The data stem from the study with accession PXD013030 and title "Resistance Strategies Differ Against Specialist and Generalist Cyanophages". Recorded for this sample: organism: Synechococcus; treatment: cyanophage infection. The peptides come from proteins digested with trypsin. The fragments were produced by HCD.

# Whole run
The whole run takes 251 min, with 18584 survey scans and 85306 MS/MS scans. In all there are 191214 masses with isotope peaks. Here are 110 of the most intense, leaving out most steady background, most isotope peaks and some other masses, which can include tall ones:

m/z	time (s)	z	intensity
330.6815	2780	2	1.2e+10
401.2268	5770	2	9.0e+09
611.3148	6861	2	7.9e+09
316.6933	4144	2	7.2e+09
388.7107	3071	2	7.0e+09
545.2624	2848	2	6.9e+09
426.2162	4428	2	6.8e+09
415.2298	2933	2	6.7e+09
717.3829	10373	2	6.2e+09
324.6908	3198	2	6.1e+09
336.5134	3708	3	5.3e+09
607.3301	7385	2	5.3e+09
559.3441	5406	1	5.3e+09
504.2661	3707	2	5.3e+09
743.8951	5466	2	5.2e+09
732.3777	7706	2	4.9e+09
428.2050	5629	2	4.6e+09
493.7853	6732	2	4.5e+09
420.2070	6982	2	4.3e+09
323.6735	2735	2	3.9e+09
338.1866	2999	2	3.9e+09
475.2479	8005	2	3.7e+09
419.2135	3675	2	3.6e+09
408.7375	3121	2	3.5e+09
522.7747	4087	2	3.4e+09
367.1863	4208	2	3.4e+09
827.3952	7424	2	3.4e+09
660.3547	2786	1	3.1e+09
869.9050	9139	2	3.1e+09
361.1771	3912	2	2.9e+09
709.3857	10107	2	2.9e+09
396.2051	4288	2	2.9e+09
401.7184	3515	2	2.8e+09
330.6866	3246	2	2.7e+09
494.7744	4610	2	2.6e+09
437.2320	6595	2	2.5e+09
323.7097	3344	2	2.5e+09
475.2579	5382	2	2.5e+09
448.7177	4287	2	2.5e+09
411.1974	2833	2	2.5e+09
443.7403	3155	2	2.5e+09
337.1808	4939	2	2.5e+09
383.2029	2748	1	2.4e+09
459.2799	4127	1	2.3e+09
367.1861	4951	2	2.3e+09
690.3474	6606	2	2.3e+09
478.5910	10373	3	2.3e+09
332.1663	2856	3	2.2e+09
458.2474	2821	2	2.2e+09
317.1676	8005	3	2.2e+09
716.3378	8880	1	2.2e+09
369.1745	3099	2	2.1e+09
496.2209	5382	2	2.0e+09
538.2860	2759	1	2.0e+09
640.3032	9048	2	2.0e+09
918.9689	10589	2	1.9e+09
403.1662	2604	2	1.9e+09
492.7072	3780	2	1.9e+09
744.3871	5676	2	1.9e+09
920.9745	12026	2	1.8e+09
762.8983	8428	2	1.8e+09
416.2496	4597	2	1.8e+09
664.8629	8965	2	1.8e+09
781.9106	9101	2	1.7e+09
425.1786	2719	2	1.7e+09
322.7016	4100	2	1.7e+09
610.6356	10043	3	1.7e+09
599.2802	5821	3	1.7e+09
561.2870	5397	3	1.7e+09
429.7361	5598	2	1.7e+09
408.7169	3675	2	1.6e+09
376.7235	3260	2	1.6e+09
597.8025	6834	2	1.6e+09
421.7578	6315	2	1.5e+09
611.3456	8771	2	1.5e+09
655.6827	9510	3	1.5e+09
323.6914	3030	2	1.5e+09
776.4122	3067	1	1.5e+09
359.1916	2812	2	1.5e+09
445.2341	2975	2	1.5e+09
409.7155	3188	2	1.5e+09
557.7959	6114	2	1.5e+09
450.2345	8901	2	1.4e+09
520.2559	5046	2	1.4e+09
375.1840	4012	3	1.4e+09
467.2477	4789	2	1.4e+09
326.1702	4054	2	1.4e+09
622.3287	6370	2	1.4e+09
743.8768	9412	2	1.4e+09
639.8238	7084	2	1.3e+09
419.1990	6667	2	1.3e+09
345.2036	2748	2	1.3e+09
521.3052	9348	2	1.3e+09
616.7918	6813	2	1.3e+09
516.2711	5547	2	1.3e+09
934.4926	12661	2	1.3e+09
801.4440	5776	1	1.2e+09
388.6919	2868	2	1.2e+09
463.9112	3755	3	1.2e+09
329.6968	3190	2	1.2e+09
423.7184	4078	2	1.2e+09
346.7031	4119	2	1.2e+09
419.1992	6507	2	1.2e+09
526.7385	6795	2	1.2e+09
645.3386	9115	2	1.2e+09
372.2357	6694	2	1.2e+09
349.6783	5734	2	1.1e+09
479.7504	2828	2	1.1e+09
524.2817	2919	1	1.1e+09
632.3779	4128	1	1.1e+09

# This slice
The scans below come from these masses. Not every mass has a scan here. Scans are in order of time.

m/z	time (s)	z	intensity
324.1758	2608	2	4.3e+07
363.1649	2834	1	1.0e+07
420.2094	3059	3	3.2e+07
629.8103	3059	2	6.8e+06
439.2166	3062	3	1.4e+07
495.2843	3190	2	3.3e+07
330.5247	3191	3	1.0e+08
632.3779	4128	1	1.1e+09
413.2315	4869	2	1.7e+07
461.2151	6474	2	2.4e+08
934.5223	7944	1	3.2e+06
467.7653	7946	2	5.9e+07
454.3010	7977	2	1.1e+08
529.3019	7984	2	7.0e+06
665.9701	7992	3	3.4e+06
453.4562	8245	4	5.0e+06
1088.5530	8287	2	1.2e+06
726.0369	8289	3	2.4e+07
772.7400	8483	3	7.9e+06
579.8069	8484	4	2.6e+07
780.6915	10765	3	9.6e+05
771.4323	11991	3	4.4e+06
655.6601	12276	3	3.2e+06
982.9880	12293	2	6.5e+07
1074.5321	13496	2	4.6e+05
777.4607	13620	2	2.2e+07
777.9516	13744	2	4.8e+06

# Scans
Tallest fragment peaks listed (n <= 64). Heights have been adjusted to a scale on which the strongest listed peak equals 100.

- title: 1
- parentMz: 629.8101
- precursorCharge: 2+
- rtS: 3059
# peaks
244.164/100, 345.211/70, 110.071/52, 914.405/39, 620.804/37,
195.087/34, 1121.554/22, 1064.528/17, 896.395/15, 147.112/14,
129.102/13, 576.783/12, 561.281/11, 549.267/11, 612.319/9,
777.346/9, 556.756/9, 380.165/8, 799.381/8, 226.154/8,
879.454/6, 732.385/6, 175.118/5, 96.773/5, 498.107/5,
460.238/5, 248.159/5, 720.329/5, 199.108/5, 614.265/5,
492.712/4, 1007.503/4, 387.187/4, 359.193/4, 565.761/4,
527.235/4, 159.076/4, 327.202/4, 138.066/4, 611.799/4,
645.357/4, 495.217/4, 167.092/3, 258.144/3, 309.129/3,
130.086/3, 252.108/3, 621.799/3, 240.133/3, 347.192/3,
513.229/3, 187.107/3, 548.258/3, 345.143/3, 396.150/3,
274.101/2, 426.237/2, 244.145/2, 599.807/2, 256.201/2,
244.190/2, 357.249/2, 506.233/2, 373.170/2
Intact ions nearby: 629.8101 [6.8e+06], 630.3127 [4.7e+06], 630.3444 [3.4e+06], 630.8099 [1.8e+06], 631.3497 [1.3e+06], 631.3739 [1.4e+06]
Leading candidate: HGGGAFSGKDPTK
Confidence: near certain, 99%
Peak assignments: 110.071 = imm H, 129.102 = y1-H2O, 130.086 = y1-NH3, 147.112 = y1, 167.092 = a2, 195.087 = b2, 199.108 = internal-PT, 248.159 = y2, 252.108 = b3, 309.129 = b4, 327.202 = y3-H2O, 345.211 = y3, 380.165 = b5, 460.238 = y4, 506.233 = b11(2+), 527.235 = b6, 556.756 = b12(2+), 561.281 = y12(2+), 614.265 = b7, 620.804 = parent-H2O(2+), 645.357 = y6, 732.385 = y7, 799.381 = b9, 879.454 = y8, 896.395 = b10-H2O, 914.405 = b10, 1007.503 = y10, 1064.528 = y11, 1121.554 = y12

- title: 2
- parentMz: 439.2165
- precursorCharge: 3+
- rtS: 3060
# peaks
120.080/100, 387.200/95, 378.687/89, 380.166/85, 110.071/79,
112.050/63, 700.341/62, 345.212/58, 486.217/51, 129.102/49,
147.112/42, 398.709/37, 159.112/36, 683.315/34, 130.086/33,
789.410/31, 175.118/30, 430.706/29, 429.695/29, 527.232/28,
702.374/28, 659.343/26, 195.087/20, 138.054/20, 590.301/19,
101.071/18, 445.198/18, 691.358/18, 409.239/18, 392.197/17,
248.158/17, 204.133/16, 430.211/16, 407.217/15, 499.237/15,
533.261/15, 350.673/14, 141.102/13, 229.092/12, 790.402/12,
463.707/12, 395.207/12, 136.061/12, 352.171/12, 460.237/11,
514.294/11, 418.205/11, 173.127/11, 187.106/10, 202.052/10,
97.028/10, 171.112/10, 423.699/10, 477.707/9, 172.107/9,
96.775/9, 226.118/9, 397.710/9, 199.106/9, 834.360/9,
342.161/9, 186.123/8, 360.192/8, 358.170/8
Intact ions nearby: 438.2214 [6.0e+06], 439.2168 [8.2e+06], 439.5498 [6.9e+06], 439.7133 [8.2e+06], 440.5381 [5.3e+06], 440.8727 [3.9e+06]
Relative to scan 1, the neutral mass is about 57.02 Da heavier. Shared peaks include scan 1's b2, b5, b6, y1, y2, y3 and y4. Moved by the same mass: scan 1's y6 to 702.374, y7 to 789.410.
Leading candidate: HGGGAFSGK[Carbamidomethyl]DPTK
Confidence: likely, 70%
Peak assignments: 110.071 = imm H, 120.080 = imm F, 129.102 = y1-H2O, 130.086 = y1-NH3, 147.112 = y1, 195.087 = b2, 248.158 = y2, 345.212 = y3, 352.171 = a5, 358.170 = internal-GK[Carbamidomethyl]D, 380.166 = b5, 395.207 = y7(2+), 460.237 = y4, 477.707 = b10-NH3(2+), 486.217 = b10(2+), 499.237 = a6, 527.232 = b6, 702.374 = y6, 789.410 = y7

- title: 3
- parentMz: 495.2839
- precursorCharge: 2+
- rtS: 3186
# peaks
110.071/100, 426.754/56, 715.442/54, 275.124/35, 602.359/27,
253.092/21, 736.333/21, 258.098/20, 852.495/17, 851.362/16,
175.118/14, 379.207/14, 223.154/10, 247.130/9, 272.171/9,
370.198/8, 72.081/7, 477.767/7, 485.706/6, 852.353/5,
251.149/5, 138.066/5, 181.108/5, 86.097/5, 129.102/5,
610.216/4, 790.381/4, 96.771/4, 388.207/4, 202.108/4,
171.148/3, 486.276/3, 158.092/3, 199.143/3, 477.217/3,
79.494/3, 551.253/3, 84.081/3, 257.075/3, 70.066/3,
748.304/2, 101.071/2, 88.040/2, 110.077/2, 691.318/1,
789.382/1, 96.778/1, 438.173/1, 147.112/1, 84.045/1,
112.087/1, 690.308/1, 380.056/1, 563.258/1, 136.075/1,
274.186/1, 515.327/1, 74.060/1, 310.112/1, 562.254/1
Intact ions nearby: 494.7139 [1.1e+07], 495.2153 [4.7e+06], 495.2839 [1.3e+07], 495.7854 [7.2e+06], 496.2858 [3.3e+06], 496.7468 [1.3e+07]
Leading candidate: HHISQIVR
Confidence: near certain, 99%
Peak assignments: 72.081 = imm V, 84.045 = imm Q-NH3, 86.097 = imm L/I, 101.071 = imm Q, 110.071 = imm H, 112.087 = imm R-NH3, 158.092 = y1-NH3, 175.118 = y1, 223.154 = internal-HI-CO, 247.130 = a2, 251.149 = internal-HI, 274.186 = y2, 275.124 = b2, 370.198 = b3-H2O, 388.207 = b3, 426.754 = y7(2+), 486.276 = parent-H2O(2+), 515.327 = y4, 602.359 = y5, 715.442 = y6, 852.495 = y7

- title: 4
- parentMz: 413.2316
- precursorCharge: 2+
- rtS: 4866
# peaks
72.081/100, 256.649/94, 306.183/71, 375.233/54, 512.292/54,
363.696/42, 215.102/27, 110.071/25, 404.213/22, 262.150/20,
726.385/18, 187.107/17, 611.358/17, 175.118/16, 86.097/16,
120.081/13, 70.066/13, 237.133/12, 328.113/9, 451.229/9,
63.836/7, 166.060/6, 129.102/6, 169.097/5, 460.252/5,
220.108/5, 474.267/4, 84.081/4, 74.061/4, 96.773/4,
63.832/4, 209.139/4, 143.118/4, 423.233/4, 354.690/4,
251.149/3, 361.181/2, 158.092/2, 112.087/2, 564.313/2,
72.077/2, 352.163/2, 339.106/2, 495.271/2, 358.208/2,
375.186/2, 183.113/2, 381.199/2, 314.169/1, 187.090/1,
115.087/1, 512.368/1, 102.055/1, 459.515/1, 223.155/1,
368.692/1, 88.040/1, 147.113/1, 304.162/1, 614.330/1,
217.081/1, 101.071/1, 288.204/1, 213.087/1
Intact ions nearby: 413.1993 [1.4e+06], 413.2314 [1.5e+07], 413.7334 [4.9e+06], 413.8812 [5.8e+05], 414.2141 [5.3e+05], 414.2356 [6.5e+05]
Leading candidate: VDVHISR
Confidence: near certain, 99%
Peak assignments: 72.081 = imm V, 86.097 = imm L/I, 88.040 = imm D, 110.071 = imm H, 112.087 = imm R-NH3, 158.092 = y1-NH3, 175.118 = y1, 187.107 = a2, 209.139 = internal-VH-CO, 215.102 = b2, 223.155 = internal-HI-CO, 237.133 = internal-VH, 251.149 = internal-HI, 256.649 = y4(2+), 262.150 = y2, 306.183 = y5(2+), 314.169 = b3, 352.163 = internal-DVH, 354.690 = y6-H2O(2+), 358.208 = y3-NH3, 363.696 = y6(2+), 375.233 = y3, 423.233 = a4, 451.229 = b4, 512.292 = y4, 564.313 = b5, 611.358 = y5, 726.385 = y6

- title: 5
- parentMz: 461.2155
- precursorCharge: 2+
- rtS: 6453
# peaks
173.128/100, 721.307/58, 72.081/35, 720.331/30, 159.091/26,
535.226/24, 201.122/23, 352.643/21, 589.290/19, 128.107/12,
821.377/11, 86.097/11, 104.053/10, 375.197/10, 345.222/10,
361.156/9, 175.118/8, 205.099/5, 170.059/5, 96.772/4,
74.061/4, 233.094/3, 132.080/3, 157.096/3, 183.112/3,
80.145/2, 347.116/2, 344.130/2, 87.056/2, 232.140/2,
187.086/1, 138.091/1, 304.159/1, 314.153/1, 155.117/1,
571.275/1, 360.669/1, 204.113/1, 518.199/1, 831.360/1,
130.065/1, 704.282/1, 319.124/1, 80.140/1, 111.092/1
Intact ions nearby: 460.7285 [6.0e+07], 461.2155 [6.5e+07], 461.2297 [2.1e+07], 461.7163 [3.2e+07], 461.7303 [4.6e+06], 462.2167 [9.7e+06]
Leading candidate: SIWC[Carbamidomethyl]AER
Confidence: near certain, 99%
Peak assignments: 86.097 = imm L/I, 159.091 = imm W, 173.128 = a2, 175.118 = y1, 183.112 = b2-H2O, 201.122 = b2, 304.159 = y2, 347.116 = internal-WC[Carbamidomethyl], 352.643 = y5-NH3(2+), 361.156 = y5(2+), 375.197 = y3, 518.199 = y4-NH3, 535.226 = y4, 704.282 = y5-NH3, 721.307 = y5

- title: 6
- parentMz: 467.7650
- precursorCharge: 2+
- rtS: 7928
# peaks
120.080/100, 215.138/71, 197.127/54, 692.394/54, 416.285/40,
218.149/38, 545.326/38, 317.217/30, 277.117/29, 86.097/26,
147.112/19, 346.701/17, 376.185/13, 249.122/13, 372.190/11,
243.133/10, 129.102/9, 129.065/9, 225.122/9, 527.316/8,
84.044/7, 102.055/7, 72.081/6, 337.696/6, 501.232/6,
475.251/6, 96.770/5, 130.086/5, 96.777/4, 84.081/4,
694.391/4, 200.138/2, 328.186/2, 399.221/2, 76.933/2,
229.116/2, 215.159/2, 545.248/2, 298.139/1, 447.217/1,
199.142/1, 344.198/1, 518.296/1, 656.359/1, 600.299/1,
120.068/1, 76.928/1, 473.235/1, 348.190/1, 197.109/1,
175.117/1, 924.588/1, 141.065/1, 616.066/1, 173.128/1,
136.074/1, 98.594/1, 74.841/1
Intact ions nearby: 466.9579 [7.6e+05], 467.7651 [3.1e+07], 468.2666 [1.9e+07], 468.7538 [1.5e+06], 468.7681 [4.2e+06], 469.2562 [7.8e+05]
Leading candidate: EIFEVVAK
Confidence: near certain, 99%
Peak assignments: 72.081 = imm V, 84.044 = imm E-H2O, 84.081 = imm K-NH3, 86.097 = imm L/I, 102.055 = a1, 120.080 = imm F, 129.102 = y1-H2O, 130.086 = y1-NH3, 147.112 = y1, 199.142 = internal-VV, 200.138 = y2-H2O, 215.138 = a2, 218.149 = y2, 225.122 = b2-H2O, 229.116 = internal-EV, 243.133 = b2, 249.122 = internal-FE-CO, 277.117 = internal-FE, 317.217 = y3, 328.186 = internal-EVV, 337.696 = y6-H2O(2+), 346.701 = y6(2+), 372.190 = b3-H2O, 376.185 = internal-FEV, 399.221 = internal-EVVA, 416.285 = y4, 475.251 = internal-FEVV, 501.232 = b4-H2O, 527.316 = y5-H2O, 545.326 = y5, 600.299 = b5-H2O, 692.394 = y6

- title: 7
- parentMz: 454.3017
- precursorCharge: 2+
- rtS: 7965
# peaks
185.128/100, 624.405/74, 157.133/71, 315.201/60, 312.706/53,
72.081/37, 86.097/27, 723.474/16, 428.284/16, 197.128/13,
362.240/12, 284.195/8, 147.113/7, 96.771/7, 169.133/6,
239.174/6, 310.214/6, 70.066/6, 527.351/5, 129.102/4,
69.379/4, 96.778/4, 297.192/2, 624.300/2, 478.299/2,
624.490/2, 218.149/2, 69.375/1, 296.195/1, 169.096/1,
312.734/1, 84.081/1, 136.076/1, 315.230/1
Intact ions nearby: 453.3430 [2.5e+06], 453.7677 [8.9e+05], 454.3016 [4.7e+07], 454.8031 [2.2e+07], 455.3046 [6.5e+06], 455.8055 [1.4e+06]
Leading candidate: AIVPVLPAK
Confidence: near certain, 99%
Peak assignments: 70.066 = imm P, 72.081 = imm V, 84.081 = imm K-NH3, 86.097 = imm L/I, 129.102 = y1-H2O, 147.113 = y1, 157.133 = a2, 169.096 = internal-PA, 169.133 = internal-VP-CO, 185.128 = b2, 197.128 = internal-VP, 218.149 = y2, 284.195 = b3, 296.195 = internal-VPV, 297.192 = y3-H2O, 310.214 = internal-IVP, 312.706 = y6(2+), 315.201 = y3, 362.240 = y7(2+), 428.284 = y4, 478.299 = internal-PVLPA, 527.351 = y5, 624.405 = y6, 723.474 = y7

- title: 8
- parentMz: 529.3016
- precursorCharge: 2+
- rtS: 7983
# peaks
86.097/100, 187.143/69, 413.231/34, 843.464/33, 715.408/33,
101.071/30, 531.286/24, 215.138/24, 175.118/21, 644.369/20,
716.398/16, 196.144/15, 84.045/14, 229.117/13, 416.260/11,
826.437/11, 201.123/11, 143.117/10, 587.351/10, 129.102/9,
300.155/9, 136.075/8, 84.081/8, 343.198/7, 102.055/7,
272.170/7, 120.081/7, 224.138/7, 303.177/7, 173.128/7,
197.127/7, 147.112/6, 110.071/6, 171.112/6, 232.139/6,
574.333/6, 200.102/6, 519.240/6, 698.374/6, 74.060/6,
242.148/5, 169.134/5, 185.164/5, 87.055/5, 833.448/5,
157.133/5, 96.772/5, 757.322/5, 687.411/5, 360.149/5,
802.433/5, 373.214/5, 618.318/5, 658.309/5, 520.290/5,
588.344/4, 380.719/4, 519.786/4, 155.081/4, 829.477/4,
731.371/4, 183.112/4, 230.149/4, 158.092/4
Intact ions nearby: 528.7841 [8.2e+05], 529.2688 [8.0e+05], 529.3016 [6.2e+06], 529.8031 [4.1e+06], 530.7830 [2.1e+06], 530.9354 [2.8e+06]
Leading candidate: TLQAIDLAGR
Confidence: near certain, 99%
Peak assignments: 74.060 = a1, 84.045 = imm Q-NH3, 86.097 = imm L/I, 101.071 = imm Q, 158.092 = y1-NH3, 175.118 = y1, 187.143 = a2, 197.127 = b2-H2O, 200.102 = internal-QA, 201.123 = internal-ID-CO, 215.138 = b2, 229.117 = internal-ID, 232.139 = y2, 242.148 = internal-LQ, 300.155 = internal-AID, 303.177 = y3, 343.198 = b3, 413.231 = y8-H2O(2+), 416.260 = y4, 531.286 = y5, 644.369 = y6, 698.374 = y7-NH3, 715.408 = y7, 826.437 = y8-NH3, 843.464 = y8

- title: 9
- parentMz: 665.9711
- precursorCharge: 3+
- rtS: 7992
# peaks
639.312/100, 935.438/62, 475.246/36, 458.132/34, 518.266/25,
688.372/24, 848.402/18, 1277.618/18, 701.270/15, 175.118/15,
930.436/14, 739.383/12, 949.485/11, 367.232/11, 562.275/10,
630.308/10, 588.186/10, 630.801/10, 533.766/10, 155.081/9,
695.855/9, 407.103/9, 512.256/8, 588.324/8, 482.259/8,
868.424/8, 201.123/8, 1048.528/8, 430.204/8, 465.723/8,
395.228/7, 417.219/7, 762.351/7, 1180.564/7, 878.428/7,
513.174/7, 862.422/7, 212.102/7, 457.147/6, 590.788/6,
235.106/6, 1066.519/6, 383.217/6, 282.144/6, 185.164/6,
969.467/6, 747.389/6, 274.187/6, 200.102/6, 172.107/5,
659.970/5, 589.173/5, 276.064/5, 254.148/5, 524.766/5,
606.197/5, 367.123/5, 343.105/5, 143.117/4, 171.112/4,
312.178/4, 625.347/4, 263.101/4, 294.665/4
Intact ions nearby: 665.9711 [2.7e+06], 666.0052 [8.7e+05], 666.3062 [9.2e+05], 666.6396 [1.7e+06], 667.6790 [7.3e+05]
Leading candidate: QAC[Carbamidomethyl]DMIPGGPTENLEAHR
Confidence: near certain, 99%
Peak assignments: 155.081 = internal-PG, 172.107 = a2, 175.118 = y1, 200.102 = b2, 212.102 = internal-PGG, 276.064 = internal-C[Carbamidomethyl]D, 312.178 = y2, 343.105 = b3-NH3, 383.217 = y3, 407.103 = internal-C[Carbamidomethyl]DM, 457.147 = b4-H2O, 458.132 = b4-NH3, 512.256 = y4, 524.766 = y9-H2O(2+), 533.766 = y9(2+), 562.275 = y10(2+), 588.186 = b5-H2O, 589.173 = b5-NH3, 590.788 = y11(2+), 606.197 = b5, 625.347 = y5, 630.308 = y12-H2O(2+), 630.801 = y12-NH3(2+), 639.312 = y12(2+), 659.970 = parent-H2O(3+), 695.855 = y13(2+), 701.270 = b6-H2O, 739.383 = y6, 868.424 = y7, 969.467 = y8, 1066.519 = y9, 1180.564 = y11, 1277.618 = y12

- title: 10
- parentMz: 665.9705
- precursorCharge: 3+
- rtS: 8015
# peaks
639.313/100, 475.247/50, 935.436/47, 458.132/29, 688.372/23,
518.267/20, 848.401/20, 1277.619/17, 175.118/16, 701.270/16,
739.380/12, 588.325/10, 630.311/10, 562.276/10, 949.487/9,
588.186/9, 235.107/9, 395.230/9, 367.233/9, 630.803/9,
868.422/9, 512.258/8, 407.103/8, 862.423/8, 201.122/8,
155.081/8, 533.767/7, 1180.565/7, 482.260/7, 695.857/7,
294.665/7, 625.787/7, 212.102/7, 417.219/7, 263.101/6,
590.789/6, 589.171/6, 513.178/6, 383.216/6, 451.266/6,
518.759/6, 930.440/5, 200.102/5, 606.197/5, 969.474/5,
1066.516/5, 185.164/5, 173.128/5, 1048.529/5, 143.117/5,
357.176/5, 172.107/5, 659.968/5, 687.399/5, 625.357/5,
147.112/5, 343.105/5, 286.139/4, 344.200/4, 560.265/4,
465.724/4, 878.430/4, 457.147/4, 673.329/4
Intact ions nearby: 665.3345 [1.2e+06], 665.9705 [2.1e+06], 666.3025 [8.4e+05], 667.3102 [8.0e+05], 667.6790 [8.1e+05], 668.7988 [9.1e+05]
The same precursor as scan 9 and at about the same time. Recurring here: scan 9's y9, y9(2+), y10(2+), y11, y11(2+), y12, y12(2+) and y13(2+).
Leading candidate: QAC[Carbamidomethyl]DMIPGGPTENLEAHR
Confidence: near certain, 99%
Peak assignments: 155.081 = internal-PG, 172.107 = a2, 175.118 = y1, 200.102 = b2, 212.102 = internal-PGG, 343.105 = b3-NH3, 357.176 = internal-ENL, 383.216 = y3, 407.103 = internal-C[Carbamidomethyl]DM, 457.147 = b4-H2O, 458.132 = b4-NH3, 512.258 = y4, 533.767 = y9(2+), 562.276 = y10(2+), 588.186 = b5-H2O, 589.171 = b5-NH3, 590.789 = y11(2+), 606.197 = b5, 630.311 = y12-H2O(2+), 630.803 = y12-NH3(2+), 639.313 = y12(2+), 659.968 = parent-H2O(3+), 695.857 = y13(2+), 701.270 = b6-H2O, 739.380 = y6, 868.422 = y7, 969.474 = y8, 1048.529 = y9-H2O, 1066.516 = y9, 1180.565 = y11, 1277.619 = y12

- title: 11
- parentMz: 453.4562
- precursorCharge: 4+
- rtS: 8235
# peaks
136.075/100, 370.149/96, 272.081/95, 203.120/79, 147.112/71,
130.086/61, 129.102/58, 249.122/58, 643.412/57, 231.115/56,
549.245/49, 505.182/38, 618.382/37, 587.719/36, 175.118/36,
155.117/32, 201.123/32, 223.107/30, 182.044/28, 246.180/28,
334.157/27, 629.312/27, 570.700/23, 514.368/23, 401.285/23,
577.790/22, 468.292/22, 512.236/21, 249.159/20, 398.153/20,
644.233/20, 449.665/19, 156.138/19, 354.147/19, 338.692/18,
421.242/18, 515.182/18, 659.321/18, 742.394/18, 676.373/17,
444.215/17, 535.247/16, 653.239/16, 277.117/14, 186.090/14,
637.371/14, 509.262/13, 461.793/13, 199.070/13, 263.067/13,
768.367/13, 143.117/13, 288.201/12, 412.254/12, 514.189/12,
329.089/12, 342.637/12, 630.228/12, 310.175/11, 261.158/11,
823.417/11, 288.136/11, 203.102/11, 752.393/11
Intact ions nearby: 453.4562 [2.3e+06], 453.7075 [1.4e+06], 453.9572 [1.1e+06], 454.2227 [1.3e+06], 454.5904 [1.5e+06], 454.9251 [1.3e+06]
Leading candidate: FEGC[Carbamidomethyl]YHGHADMFLVK
Confidence: near certain, 99%
Peak assignments: 129.102 = y1-H2O, 130.086 = y1-NH3, 136.075 = imm Y, 147.112 = y1, 246.180 = y2, 249.122 = a2, 277.117 = b2, 509.262 = y9(2+), 512.236 = y13(3+), 577.790 = y10(2+), 587.719 = b10(2+), 637.371 = y5, 644.233 = b11-H2O(2+), 653.239 = b11(2+), 659.321 = y11(2+), 752.393 = y6

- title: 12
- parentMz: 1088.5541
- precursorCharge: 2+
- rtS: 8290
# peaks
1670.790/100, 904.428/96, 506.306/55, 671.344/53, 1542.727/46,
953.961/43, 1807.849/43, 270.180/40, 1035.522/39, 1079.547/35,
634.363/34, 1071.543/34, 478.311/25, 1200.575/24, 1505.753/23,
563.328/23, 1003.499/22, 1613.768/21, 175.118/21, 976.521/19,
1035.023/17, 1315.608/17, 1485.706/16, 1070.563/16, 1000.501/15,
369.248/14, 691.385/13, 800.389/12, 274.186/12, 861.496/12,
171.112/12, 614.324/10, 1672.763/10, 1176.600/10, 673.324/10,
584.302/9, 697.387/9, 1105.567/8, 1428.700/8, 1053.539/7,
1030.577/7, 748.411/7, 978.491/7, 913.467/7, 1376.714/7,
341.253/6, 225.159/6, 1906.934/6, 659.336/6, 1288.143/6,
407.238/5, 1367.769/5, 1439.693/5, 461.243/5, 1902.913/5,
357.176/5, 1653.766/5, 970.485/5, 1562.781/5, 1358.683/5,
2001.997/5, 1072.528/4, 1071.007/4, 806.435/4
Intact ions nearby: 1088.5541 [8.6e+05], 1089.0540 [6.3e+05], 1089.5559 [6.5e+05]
Leading candidate: AVVVHGAGGLDEASLEGPNEVR
Confidence: near certain, 99%
Peak assignments: 171.112 = b2, 175.118 = y1, 270.180 = b3, 274.186 = y2, 341.253 = a4, 369.248 = b4, 478.311 = a5, 506.306 = b5, 563.328 = b6, 614.324 = y5, 634.363 = b7, 671.344 = y6, 691.385 = b8, 748.411 = b9, 800.389 = y7, 861.496 = b10, 904.428 = y18(2+), 913.467 = y8, 953.961 = y19(2+), 976.521 = b11, 1000.501 = y9, 1003.499 = y20(2+), 1053.539 = y10-H2O, 1071.543 = y10, 1079.547 = parent-H2O(2+), 1105.567 = b12, 1176.600 = b13, 1200.575 = y11, 1315.608 = y12, 1376.714 = b15, 1428.700 = y13, 1485.706 = y14, 1505.753 = b16, 1542.727 = y15, 1562.781 = b17, 1613.768 = y16, 1653.766 = y17-NH3, 1670.790 = y17, 1807.849 = y18, 1902.913 = b20, 1906.934 = y19, 2001.997 = b21

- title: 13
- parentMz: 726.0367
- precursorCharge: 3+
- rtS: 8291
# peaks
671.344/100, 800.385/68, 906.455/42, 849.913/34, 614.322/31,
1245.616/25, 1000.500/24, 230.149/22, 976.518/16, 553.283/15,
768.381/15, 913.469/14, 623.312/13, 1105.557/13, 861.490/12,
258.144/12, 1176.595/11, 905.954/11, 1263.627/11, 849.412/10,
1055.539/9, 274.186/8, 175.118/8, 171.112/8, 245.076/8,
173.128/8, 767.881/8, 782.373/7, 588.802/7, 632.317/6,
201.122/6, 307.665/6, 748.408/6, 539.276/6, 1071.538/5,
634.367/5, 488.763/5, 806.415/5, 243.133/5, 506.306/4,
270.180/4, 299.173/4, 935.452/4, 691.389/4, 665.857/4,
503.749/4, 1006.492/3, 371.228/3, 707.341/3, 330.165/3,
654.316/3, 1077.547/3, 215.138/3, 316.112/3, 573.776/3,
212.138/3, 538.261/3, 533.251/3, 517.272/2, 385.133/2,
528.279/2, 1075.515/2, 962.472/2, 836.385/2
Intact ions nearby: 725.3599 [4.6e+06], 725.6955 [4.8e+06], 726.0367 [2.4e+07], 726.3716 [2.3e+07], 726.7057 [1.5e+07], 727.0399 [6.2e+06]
Same neutral mass as scan 12, in a different charge state and at about the same time. Recurring here: that scan's y1, y2, y5, y6, y7, y8, y9 and y10.
Leading candidate: AVVVHGAGGLDEASLEGPNEVR
Confidence: near certain, 99%
Peak assignments: 171.112 = b2, 173.128 = internal-SL-CO, 175.118 = y1, 201.122 = internal-SL, 215.138 = internal-LE-CO, 243.133 = internal-LE, 245.076 = internal-DE, 270.180 = b3, 274.186 = y2, 307.665 = y5(2+), 316.112 = internal-DEA, 330.165 = internal-SLE, 488.763 = b11(2+), 506.306 = b5, 517.272 = y4, 553.283 = b12(2+), 588.802 = b13(2+), 614.322 = y5, 623.312 = b14-H2O(2+), 632.317 = b14(2+), 634.367 = b7, 654.316 = y6-NH3, 671.344 = y6, 691.389 = b8, 748.408 = b9, 782.373 = y7-H2O, 800.385 = y7, 861.490 = b10, 913.469 = y8, 976.518 = b11, 1000.500 = y9, 1071.538 = y10, 1105.557 = b12, 1176.595 = b13, 1245.616 = b14-H2O, 1263.627 = b14

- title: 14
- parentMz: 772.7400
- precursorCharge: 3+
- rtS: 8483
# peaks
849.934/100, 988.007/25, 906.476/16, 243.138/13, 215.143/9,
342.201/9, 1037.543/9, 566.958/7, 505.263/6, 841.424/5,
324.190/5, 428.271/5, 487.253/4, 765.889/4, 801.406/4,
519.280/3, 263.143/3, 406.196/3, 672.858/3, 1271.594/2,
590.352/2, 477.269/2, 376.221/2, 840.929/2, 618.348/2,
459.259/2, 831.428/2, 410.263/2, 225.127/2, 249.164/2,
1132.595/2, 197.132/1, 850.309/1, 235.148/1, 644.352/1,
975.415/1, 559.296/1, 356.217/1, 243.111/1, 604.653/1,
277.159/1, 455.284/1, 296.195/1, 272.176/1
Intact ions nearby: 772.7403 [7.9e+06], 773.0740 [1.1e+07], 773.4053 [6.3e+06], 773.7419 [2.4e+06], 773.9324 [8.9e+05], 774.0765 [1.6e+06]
Leading candidate: ELVYLPAGEVQPHGVSPDRPR
Confidence: near certain, 99%
Peak assignments: 324.190 = b3-H2O, 342.201 = b3, 376.221 = internal-LVY, 410.263 = y3-H2O, 428.271 = y3, 477.269 = a4, 487.253 = b4-H2O, 505.263 = b4, 559.296 = y10(2+), 590.352 = a5, 618.348 = b5, 672.858 = y12(2+), 765.889 = y14(2+), 801.406 = y15(2+), 840.929 = y16-H2O(2+), 841.424 = y16-NH3(2+), 849.934 = y16(2+), 906.476 = y17(2+), 988.007 = y18(2+), 1037.543 = y19(2+)

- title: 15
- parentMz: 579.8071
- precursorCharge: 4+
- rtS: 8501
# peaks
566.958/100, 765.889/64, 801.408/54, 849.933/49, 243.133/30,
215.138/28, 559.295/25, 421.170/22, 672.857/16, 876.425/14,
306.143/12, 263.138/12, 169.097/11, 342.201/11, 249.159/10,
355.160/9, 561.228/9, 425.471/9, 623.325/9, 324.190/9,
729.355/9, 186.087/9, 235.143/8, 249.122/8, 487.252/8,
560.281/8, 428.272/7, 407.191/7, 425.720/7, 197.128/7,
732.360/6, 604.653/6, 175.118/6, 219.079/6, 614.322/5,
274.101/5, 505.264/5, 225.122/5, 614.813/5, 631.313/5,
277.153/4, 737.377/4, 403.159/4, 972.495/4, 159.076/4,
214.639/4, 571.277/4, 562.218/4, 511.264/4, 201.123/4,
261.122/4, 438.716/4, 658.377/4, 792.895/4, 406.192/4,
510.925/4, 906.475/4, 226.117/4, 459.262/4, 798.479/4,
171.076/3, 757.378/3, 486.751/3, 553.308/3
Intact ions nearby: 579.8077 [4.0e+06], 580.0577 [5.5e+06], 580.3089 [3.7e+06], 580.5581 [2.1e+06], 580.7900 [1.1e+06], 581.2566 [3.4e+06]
Same neutral mass as scan 14, in a different charge state and at about the same time. Recurring here: that scan's b4, y3, y10(2+), y12(2+), y14(2+), y15(2+), y16(2+) and y17(2+).
Leading candidate: ELVYLPAGEVQPHGVSPDRPR
Confidence: near certain, 99%
Peak assignments: 169.097 = internal-PA, 175.118 = y1, 214.639 = y3(2+), 215.138 = a2, 225.122 = b2-H2O, 226.117 = internal-QP, 235.143 = internal-VY-CO, 243.133 = b2, 249.159 = internal-YL-CO, 263.138 = internal-VY, 277.153 = internal-YL, 324.190 = b3-H2O, 342.201 = b3, 355.160 = internal-PAGE, 428.272 = y3, 487.252 = b4-H2O, 505.264 = b4, 510.925 = y14(3+), 559.295 = y10(2+), 566.958 = y16(3+), 604.653 = y17(3+), 614.322 = y11-H2O(2+), 614.813 = y11-NH3(2+), 623.325 = y11(2+), 672.857 = y12(2+), 737.377 = y13(2+), 757.378 = y14-NH3(2+), 765.889 = y14(2+), 792.895 = y15-NH3(2+), 801.408 = y15(2+), 849.933 = y16(2+), 906.475 = y17(2+), 972.495 = b9

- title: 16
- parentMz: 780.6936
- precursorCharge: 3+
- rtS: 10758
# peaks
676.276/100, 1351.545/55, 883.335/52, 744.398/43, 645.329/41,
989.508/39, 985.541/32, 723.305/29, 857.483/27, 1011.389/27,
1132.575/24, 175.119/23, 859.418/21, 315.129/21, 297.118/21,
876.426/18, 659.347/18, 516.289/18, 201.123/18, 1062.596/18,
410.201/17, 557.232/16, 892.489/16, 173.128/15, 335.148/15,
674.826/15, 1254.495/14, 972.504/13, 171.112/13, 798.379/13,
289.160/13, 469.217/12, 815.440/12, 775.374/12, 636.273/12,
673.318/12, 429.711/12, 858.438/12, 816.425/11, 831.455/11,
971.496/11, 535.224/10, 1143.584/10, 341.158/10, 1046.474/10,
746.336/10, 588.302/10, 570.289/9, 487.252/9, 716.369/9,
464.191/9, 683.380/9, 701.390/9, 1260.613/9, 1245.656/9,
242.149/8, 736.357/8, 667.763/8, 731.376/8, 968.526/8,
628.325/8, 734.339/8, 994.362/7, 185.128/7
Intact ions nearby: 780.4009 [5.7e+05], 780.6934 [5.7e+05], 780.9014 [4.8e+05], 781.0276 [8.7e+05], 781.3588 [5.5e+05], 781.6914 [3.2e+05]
Leading candidate: C[Carbamidomethyl]KPIFETLPGWQC[Carbamidomethyl]STAEC[Carbamidomethyl]R
Confidence: very likely, 90%
Peak assignments: 175.119 = y1, 335.148 = y2, 341.158 = internal-PGW, 429.711 = b7-H2O(2+), 464.191 = y3, 469.217 = internal-PGWQ, 487.252 = internal-PIFE, 535.224 = y4, 588.302 = internal-PIFET, 628.325 = b5-H2O, 636.273 = y5, 667.763 = y11-NH3(2+), 676.276 = y11(2+), 723.305 = y6, 775.374 = b6, 876.426 = b7, 883.335 = y7, 971.496 = b8-H2O, 989.508 = b8, 994.362 = y8-NH3, 1011.389 = y8, 1143.584 = b10, 1254.495 = y10, 1351.545 = y11

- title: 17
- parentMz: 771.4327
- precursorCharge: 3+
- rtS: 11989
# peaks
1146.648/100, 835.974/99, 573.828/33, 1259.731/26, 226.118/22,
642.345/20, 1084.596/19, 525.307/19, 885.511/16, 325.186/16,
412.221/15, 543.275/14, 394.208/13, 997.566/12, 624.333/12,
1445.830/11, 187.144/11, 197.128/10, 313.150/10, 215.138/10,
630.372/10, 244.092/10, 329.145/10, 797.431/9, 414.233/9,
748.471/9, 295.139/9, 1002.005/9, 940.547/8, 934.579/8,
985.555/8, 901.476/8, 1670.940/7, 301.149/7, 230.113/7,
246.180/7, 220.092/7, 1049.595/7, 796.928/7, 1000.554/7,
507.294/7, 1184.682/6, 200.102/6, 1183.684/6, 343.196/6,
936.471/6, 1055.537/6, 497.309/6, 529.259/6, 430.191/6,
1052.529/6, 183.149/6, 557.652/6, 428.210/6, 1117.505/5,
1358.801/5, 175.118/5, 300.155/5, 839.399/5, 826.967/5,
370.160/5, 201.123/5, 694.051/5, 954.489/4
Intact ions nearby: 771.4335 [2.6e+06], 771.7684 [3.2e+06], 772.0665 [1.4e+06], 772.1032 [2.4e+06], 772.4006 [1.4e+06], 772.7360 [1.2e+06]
Leading candidate: LTQAEVPQSVLPDSVFK[Carbamidomethyl]AVVK
Confidence: likely, 70%
Peak assignments: 187.144 = a2, 197.128 = b2-H2O, 200.102 = internal-QA, 215.138 = b2, 226.118 = internal-PQ, 230.113 = internal-TQ, 246.180 = y2, 295.139 = internal-PQS-H2O, 300.155 = internal-AEV, 301.149 = internal-TQA, 313.150 = internal-PQS, 325.186 = b3-H2O, 329.145 = internal-QAE, 343.196 = b3, 412.221 = internal-VPQS, 414.233 = b4, 428.210 = internal-QAEV, 430.191 = internal-TQAE, 525.307 = y9(2+), 543.275 = b5, 573.828 = y10(2+), 624.333 = b6-H2O, 630.372 = y11(2+), 642.345 = b6, 748.471 = y6, 826.967 = y15-H2O(2+), 835.974 = y15(2+), 885.511 = y16(2+), 936.471 = b9-H2O, 954.489 = b9, 985.555 = y18(2+), 1049.595 = y9, 1146.648 = y10, 1259.731 = y11, 1358.801 = y12, 1445.830 = y13, 1670.940 = y15

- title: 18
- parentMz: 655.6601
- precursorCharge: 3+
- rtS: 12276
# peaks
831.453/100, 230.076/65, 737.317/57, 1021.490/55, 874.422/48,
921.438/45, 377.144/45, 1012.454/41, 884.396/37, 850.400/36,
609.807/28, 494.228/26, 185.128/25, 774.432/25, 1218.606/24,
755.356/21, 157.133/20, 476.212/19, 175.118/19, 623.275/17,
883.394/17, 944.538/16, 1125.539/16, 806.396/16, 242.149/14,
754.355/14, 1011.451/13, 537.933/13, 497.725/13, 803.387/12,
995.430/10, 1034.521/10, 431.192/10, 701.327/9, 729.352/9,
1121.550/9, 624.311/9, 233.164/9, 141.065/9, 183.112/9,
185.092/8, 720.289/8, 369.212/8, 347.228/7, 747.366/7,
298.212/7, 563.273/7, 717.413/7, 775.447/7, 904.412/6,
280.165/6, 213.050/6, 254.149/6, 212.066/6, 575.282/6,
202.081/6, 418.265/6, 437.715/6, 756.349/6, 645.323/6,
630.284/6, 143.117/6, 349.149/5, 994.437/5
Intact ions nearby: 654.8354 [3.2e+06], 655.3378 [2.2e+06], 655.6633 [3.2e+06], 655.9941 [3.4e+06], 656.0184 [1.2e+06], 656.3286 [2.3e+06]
Leading candidate: DNFVVTAPSIALNEGFDR
Confidence: near certain, 99%
Peak assignments: 157.133 = internal-IA-CO, 175.118 = y1, 185.092 = internal-PS, 185.128 = internal-IA, 202.081 = a2, 212.066 = b2-H2O, 213.050 = b2-NH3, 230.076 = b2, 298.212 = internal-IAL, 349.149 = a3, 369.212 = internal-VTAP, 377.144 = b3, 476.212 = b4, 575.282 = b5, 609.807 = y11(2+), 623.275 = y5, 645.323 = y12(2+), 720.289 = y6-NH3, 729.352 = b7-H2O, 737.317 = y6, 747.366 = b7, 850.400 = y7, 904.412 = y8-NH3, 921.438 = y8, 1034.521 = y9, 1121.550 = y10, 1218.606 = y11
Looks chimeric with: KAVSADSSGAFIGGGELASLK (3+), giving 347.228 = y3, 418.265 = y4, 717.413 = y7, 774.432 = y8, 803.387 = b9, 831.453 = y9, 874.422 = b10, 944.538 = y10, 1021.490 = b11

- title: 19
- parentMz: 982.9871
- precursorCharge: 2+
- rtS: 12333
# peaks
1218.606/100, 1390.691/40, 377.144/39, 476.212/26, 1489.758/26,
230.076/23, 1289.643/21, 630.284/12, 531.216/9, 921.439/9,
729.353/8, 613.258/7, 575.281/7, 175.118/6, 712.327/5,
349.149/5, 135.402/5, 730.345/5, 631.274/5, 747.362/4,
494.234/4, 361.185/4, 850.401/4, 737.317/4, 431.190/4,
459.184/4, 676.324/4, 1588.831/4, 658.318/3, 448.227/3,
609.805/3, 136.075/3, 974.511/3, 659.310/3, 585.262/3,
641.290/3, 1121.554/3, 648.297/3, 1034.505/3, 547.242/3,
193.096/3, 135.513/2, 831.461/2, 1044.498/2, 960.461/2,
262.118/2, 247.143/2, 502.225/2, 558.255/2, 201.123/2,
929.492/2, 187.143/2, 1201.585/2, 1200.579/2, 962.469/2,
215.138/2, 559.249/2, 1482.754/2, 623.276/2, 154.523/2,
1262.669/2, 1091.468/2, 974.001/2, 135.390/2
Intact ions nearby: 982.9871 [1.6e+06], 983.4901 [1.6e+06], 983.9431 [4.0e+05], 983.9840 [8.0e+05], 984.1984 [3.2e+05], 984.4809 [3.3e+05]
Same neutral mass as scan 18, in a different charge state. Recurring here: that scan's y1, y5, y6, y7, y8, y10, y11 and y11(2+).
Leading candidate: DNFVVTAPSIALNEGFDR
Confidence: near certain, 99%
Peak assignments: 175.118 = y1, 201.123 = internal-VT, 230.076 = b2, 247.143 = internal-FV, 262.118 = internal-NF, 349.149 = a3, 361.185 = internal-NFV, 377.144 = b3, 459.184 = b4-NH3, 476.212 = b4, 494.234 = y4, 558.255 = b5-NH3, 575.281 = b5, 609.805 = y11(2+), 623.276 = y5, 658.318 = b6-H2O, 676.324 = b6, 729.353 = b7-H2O, 730.345 = b7-NH3, 737.317 = y6, 747.362 = b7, 850.401 = y7, 921.439 = y8, 1121.554 = y10, 1201.585 = y11-NH3, 1218.606 = y11, 1289.643 = y12, 1390.691 = y13, 1489.758 = y14, 1588.831 = y15

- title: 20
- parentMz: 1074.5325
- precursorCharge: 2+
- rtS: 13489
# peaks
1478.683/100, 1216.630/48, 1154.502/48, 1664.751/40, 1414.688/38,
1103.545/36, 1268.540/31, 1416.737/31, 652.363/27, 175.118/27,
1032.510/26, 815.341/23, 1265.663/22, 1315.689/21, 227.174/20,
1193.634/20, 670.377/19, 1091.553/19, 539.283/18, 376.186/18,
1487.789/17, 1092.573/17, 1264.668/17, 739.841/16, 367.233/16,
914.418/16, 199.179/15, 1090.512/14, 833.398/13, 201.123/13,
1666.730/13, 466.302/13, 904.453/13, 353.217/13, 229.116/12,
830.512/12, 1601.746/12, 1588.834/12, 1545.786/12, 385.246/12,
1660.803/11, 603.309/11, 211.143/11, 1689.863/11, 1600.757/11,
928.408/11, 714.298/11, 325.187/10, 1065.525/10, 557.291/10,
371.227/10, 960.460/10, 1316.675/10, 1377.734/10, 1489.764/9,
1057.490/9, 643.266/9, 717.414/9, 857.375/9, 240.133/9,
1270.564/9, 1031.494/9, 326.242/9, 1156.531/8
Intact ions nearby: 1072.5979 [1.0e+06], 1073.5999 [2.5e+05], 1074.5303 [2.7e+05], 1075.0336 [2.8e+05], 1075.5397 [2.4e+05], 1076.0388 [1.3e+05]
Leading candidate: LLGTVGEPINPEAWM[Oxidation]WYR
Confidence: near certain, 98%
Peak assignments: 175.118 = y1, 199.179 = a2, 227.174 = b2, 325.187 = internal-PIN, 367.233 = b4-H2O, 371.227 = internal-LGTV, 385.246 = b4, 466.302 = b5-H2O, 652.363 = b7-H2O, 670.377 = b7, 739.841 = y11(2+), 857.375 = y5, 928.408 = y6, 1065.525 = parent-H2O(2+), 1090.512 = y8-CH4SO, 1154.502 = y8, 1268.540 = y9, 1414.688 = y11-CH4SO, 1478.683 = y11, 1600.757 = y13-CH4SO, 1664.751 = y13

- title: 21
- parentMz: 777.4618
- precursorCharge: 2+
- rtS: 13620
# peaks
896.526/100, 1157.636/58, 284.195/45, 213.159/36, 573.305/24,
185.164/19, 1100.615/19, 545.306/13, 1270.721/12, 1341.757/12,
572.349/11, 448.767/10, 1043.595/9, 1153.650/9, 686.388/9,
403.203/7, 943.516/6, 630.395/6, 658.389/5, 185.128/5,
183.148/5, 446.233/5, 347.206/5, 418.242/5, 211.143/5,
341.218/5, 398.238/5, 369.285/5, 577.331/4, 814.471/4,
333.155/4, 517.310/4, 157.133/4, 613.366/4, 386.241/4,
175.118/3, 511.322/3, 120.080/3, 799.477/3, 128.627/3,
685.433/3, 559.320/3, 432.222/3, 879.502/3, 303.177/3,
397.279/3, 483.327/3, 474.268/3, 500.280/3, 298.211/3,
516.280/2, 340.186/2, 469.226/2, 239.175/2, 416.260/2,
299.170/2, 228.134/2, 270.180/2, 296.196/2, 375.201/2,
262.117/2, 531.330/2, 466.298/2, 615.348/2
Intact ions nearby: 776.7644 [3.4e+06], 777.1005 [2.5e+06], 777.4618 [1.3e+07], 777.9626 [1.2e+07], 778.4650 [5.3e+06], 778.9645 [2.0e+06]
Leading candidate: VLALGGFPLIGINNR
Confidence: near certain, 99%
Peak assignments: 120.080 = imm F, 157.133 = internal-LA-CO, 175.118 = y1, 183.148 = internal-PL-CO, 185.128 = internal-LA, 185.164 = a2, 211.143 = internal-PL, 213.159 = b2, 228.134 = internal-IN, 262.117 = internal-GGF, 284.195 = b3, 298.211 = internal-LAL, 299.170 = internal-ALGG, 369.285 = a4, 375.201 = internal-LGGF, 397.279 = b4, 398.238 = internal-IGIN, 403.203 = y3, 448.767 = y8(2+), 483.327 = a6, 511.322 = b6, 573.305 = y5, 630.395 = a7, 658.389 = b7, 686.388 = y6, 799.477 = y7, 879.502 = y8-NH3, 896.526 = y8, 1043.595 = y9, 1100.615 = y10, 1157.636 = y11, 1270.721 = y12, 1341.757 = y13

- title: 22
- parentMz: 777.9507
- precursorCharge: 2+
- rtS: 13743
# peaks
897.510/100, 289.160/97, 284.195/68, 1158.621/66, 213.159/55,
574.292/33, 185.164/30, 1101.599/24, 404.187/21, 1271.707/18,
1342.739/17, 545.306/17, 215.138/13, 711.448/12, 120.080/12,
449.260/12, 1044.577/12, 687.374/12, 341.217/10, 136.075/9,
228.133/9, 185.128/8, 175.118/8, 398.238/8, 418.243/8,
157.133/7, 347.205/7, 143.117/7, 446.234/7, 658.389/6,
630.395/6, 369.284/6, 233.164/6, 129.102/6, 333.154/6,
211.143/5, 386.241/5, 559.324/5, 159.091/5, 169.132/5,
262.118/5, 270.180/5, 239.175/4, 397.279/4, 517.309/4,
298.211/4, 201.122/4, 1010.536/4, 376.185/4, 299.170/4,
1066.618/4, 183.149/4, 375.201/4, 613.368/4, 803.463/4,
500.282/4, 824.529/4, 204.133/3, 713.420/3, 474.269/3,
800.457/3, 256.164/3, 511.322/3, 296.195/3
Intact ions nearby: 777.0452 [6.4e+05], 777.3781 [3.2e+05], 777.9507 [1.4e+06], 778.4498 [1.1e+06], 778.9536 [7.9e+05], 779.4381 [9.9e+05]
Against scan 21, this peptide measures about 0.98 Da heavier. Shared peaks include scan 21's b2, b3, b4, b6, b7 and y1. Moved by the same mass: that scan's y3 to 404.187, y5 to 574.292, y6 to 687.374, y7 to 800.457, y8 to 897.510.
Leading candidate: VLALGGFPLIGIN[Deamidated]NR
Confidence: near certain, 98%
Peak assignments: 120.080 = imm F, 157.133 = internal-LA-CO, 175.118 = y1, 183.149 = internal-PL-CO, 185.128 = internal-LA, 185.164 = a2, 211.143 = internal-PL, 213.159 = b2, 228.133 = internal-LGG, 262.118 = internal-GGF, 284.195 = b3, 289.160 = y2, 298.211 = internal-LAL, 299.170 = internal-ALGG, 369.284 = a4, 375.201 = internal-LGGF, 397.279 = b4, 404.187 = y3, 449.260 = y8(2+), 511.322 = b6, 574.292 = y5, 630.395 = a7, 658.389 = b7, 687.374 = y6, 800.457 = y7, 897.510 = y8, 1044.577 = y9, 1101.599 = y10, 1158.621 = y11, 1271.707 = y12, 1342.739 = y13

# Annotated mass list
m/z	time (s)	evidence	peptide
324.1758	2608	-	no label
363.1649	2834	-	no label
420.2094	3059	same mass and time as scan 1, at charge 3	HGGGAFSGKDPTK
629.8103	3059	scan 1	HGGGAFSGKDPTK
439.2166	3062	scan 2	HGGGAFSGK[Carbamidomethyl]DPTK (uncertain)
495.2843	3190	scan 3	HHISQIVR
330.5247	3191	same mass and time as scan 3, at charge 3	HHISQIVR
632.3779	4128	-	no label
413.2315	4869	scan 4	VDVHISR
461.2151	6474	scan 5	SIWC[Carbamidomethyl]AER
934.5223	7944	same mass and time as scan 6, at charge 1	EIFEVVAK
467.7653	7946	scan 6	EIFEVVAK
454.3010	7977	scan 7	AIVPVLPAK
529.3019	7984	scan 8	TLQAIDLAGR
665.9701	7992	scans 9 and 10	QAC[Carbamidomethyl]DMIPGGPTENLEAHR
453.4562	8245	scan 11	FEGC[Carbamidomethyl]YHGHADMFLVK
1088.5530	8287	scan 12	AVVVHGAGGLDEASLEGPNEVR
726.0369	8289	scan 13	AVVVHGAGGLDEASLEGPNEVR
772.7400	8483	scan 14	ELVYLPAGEVQPHGVSPDRPR
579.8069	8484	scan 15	ELVYLPAGEVQPHGVSPDRPR
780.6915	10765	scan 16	C[Carbamidomethyl]KPIFETLPGWQC[Carbamidomethyl]STAEC[Carbamidomethyl]R
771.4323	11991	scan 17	LTQAEVPQSVLPDSVFK[Carbamidomethyl]AVVK (uncertain)
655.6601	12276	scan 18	DNFVVTAPSIALNEGFDR
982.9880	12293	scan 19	DNFVVTAPSIALNEGFDR
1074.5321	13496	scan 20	LLGTVGEPINPEAWM[Oxidation]WYR
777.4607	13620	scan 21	VLALGGFPLIGINNR
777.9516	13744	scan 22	VLALGGFPLIGIN[Deamidated]NR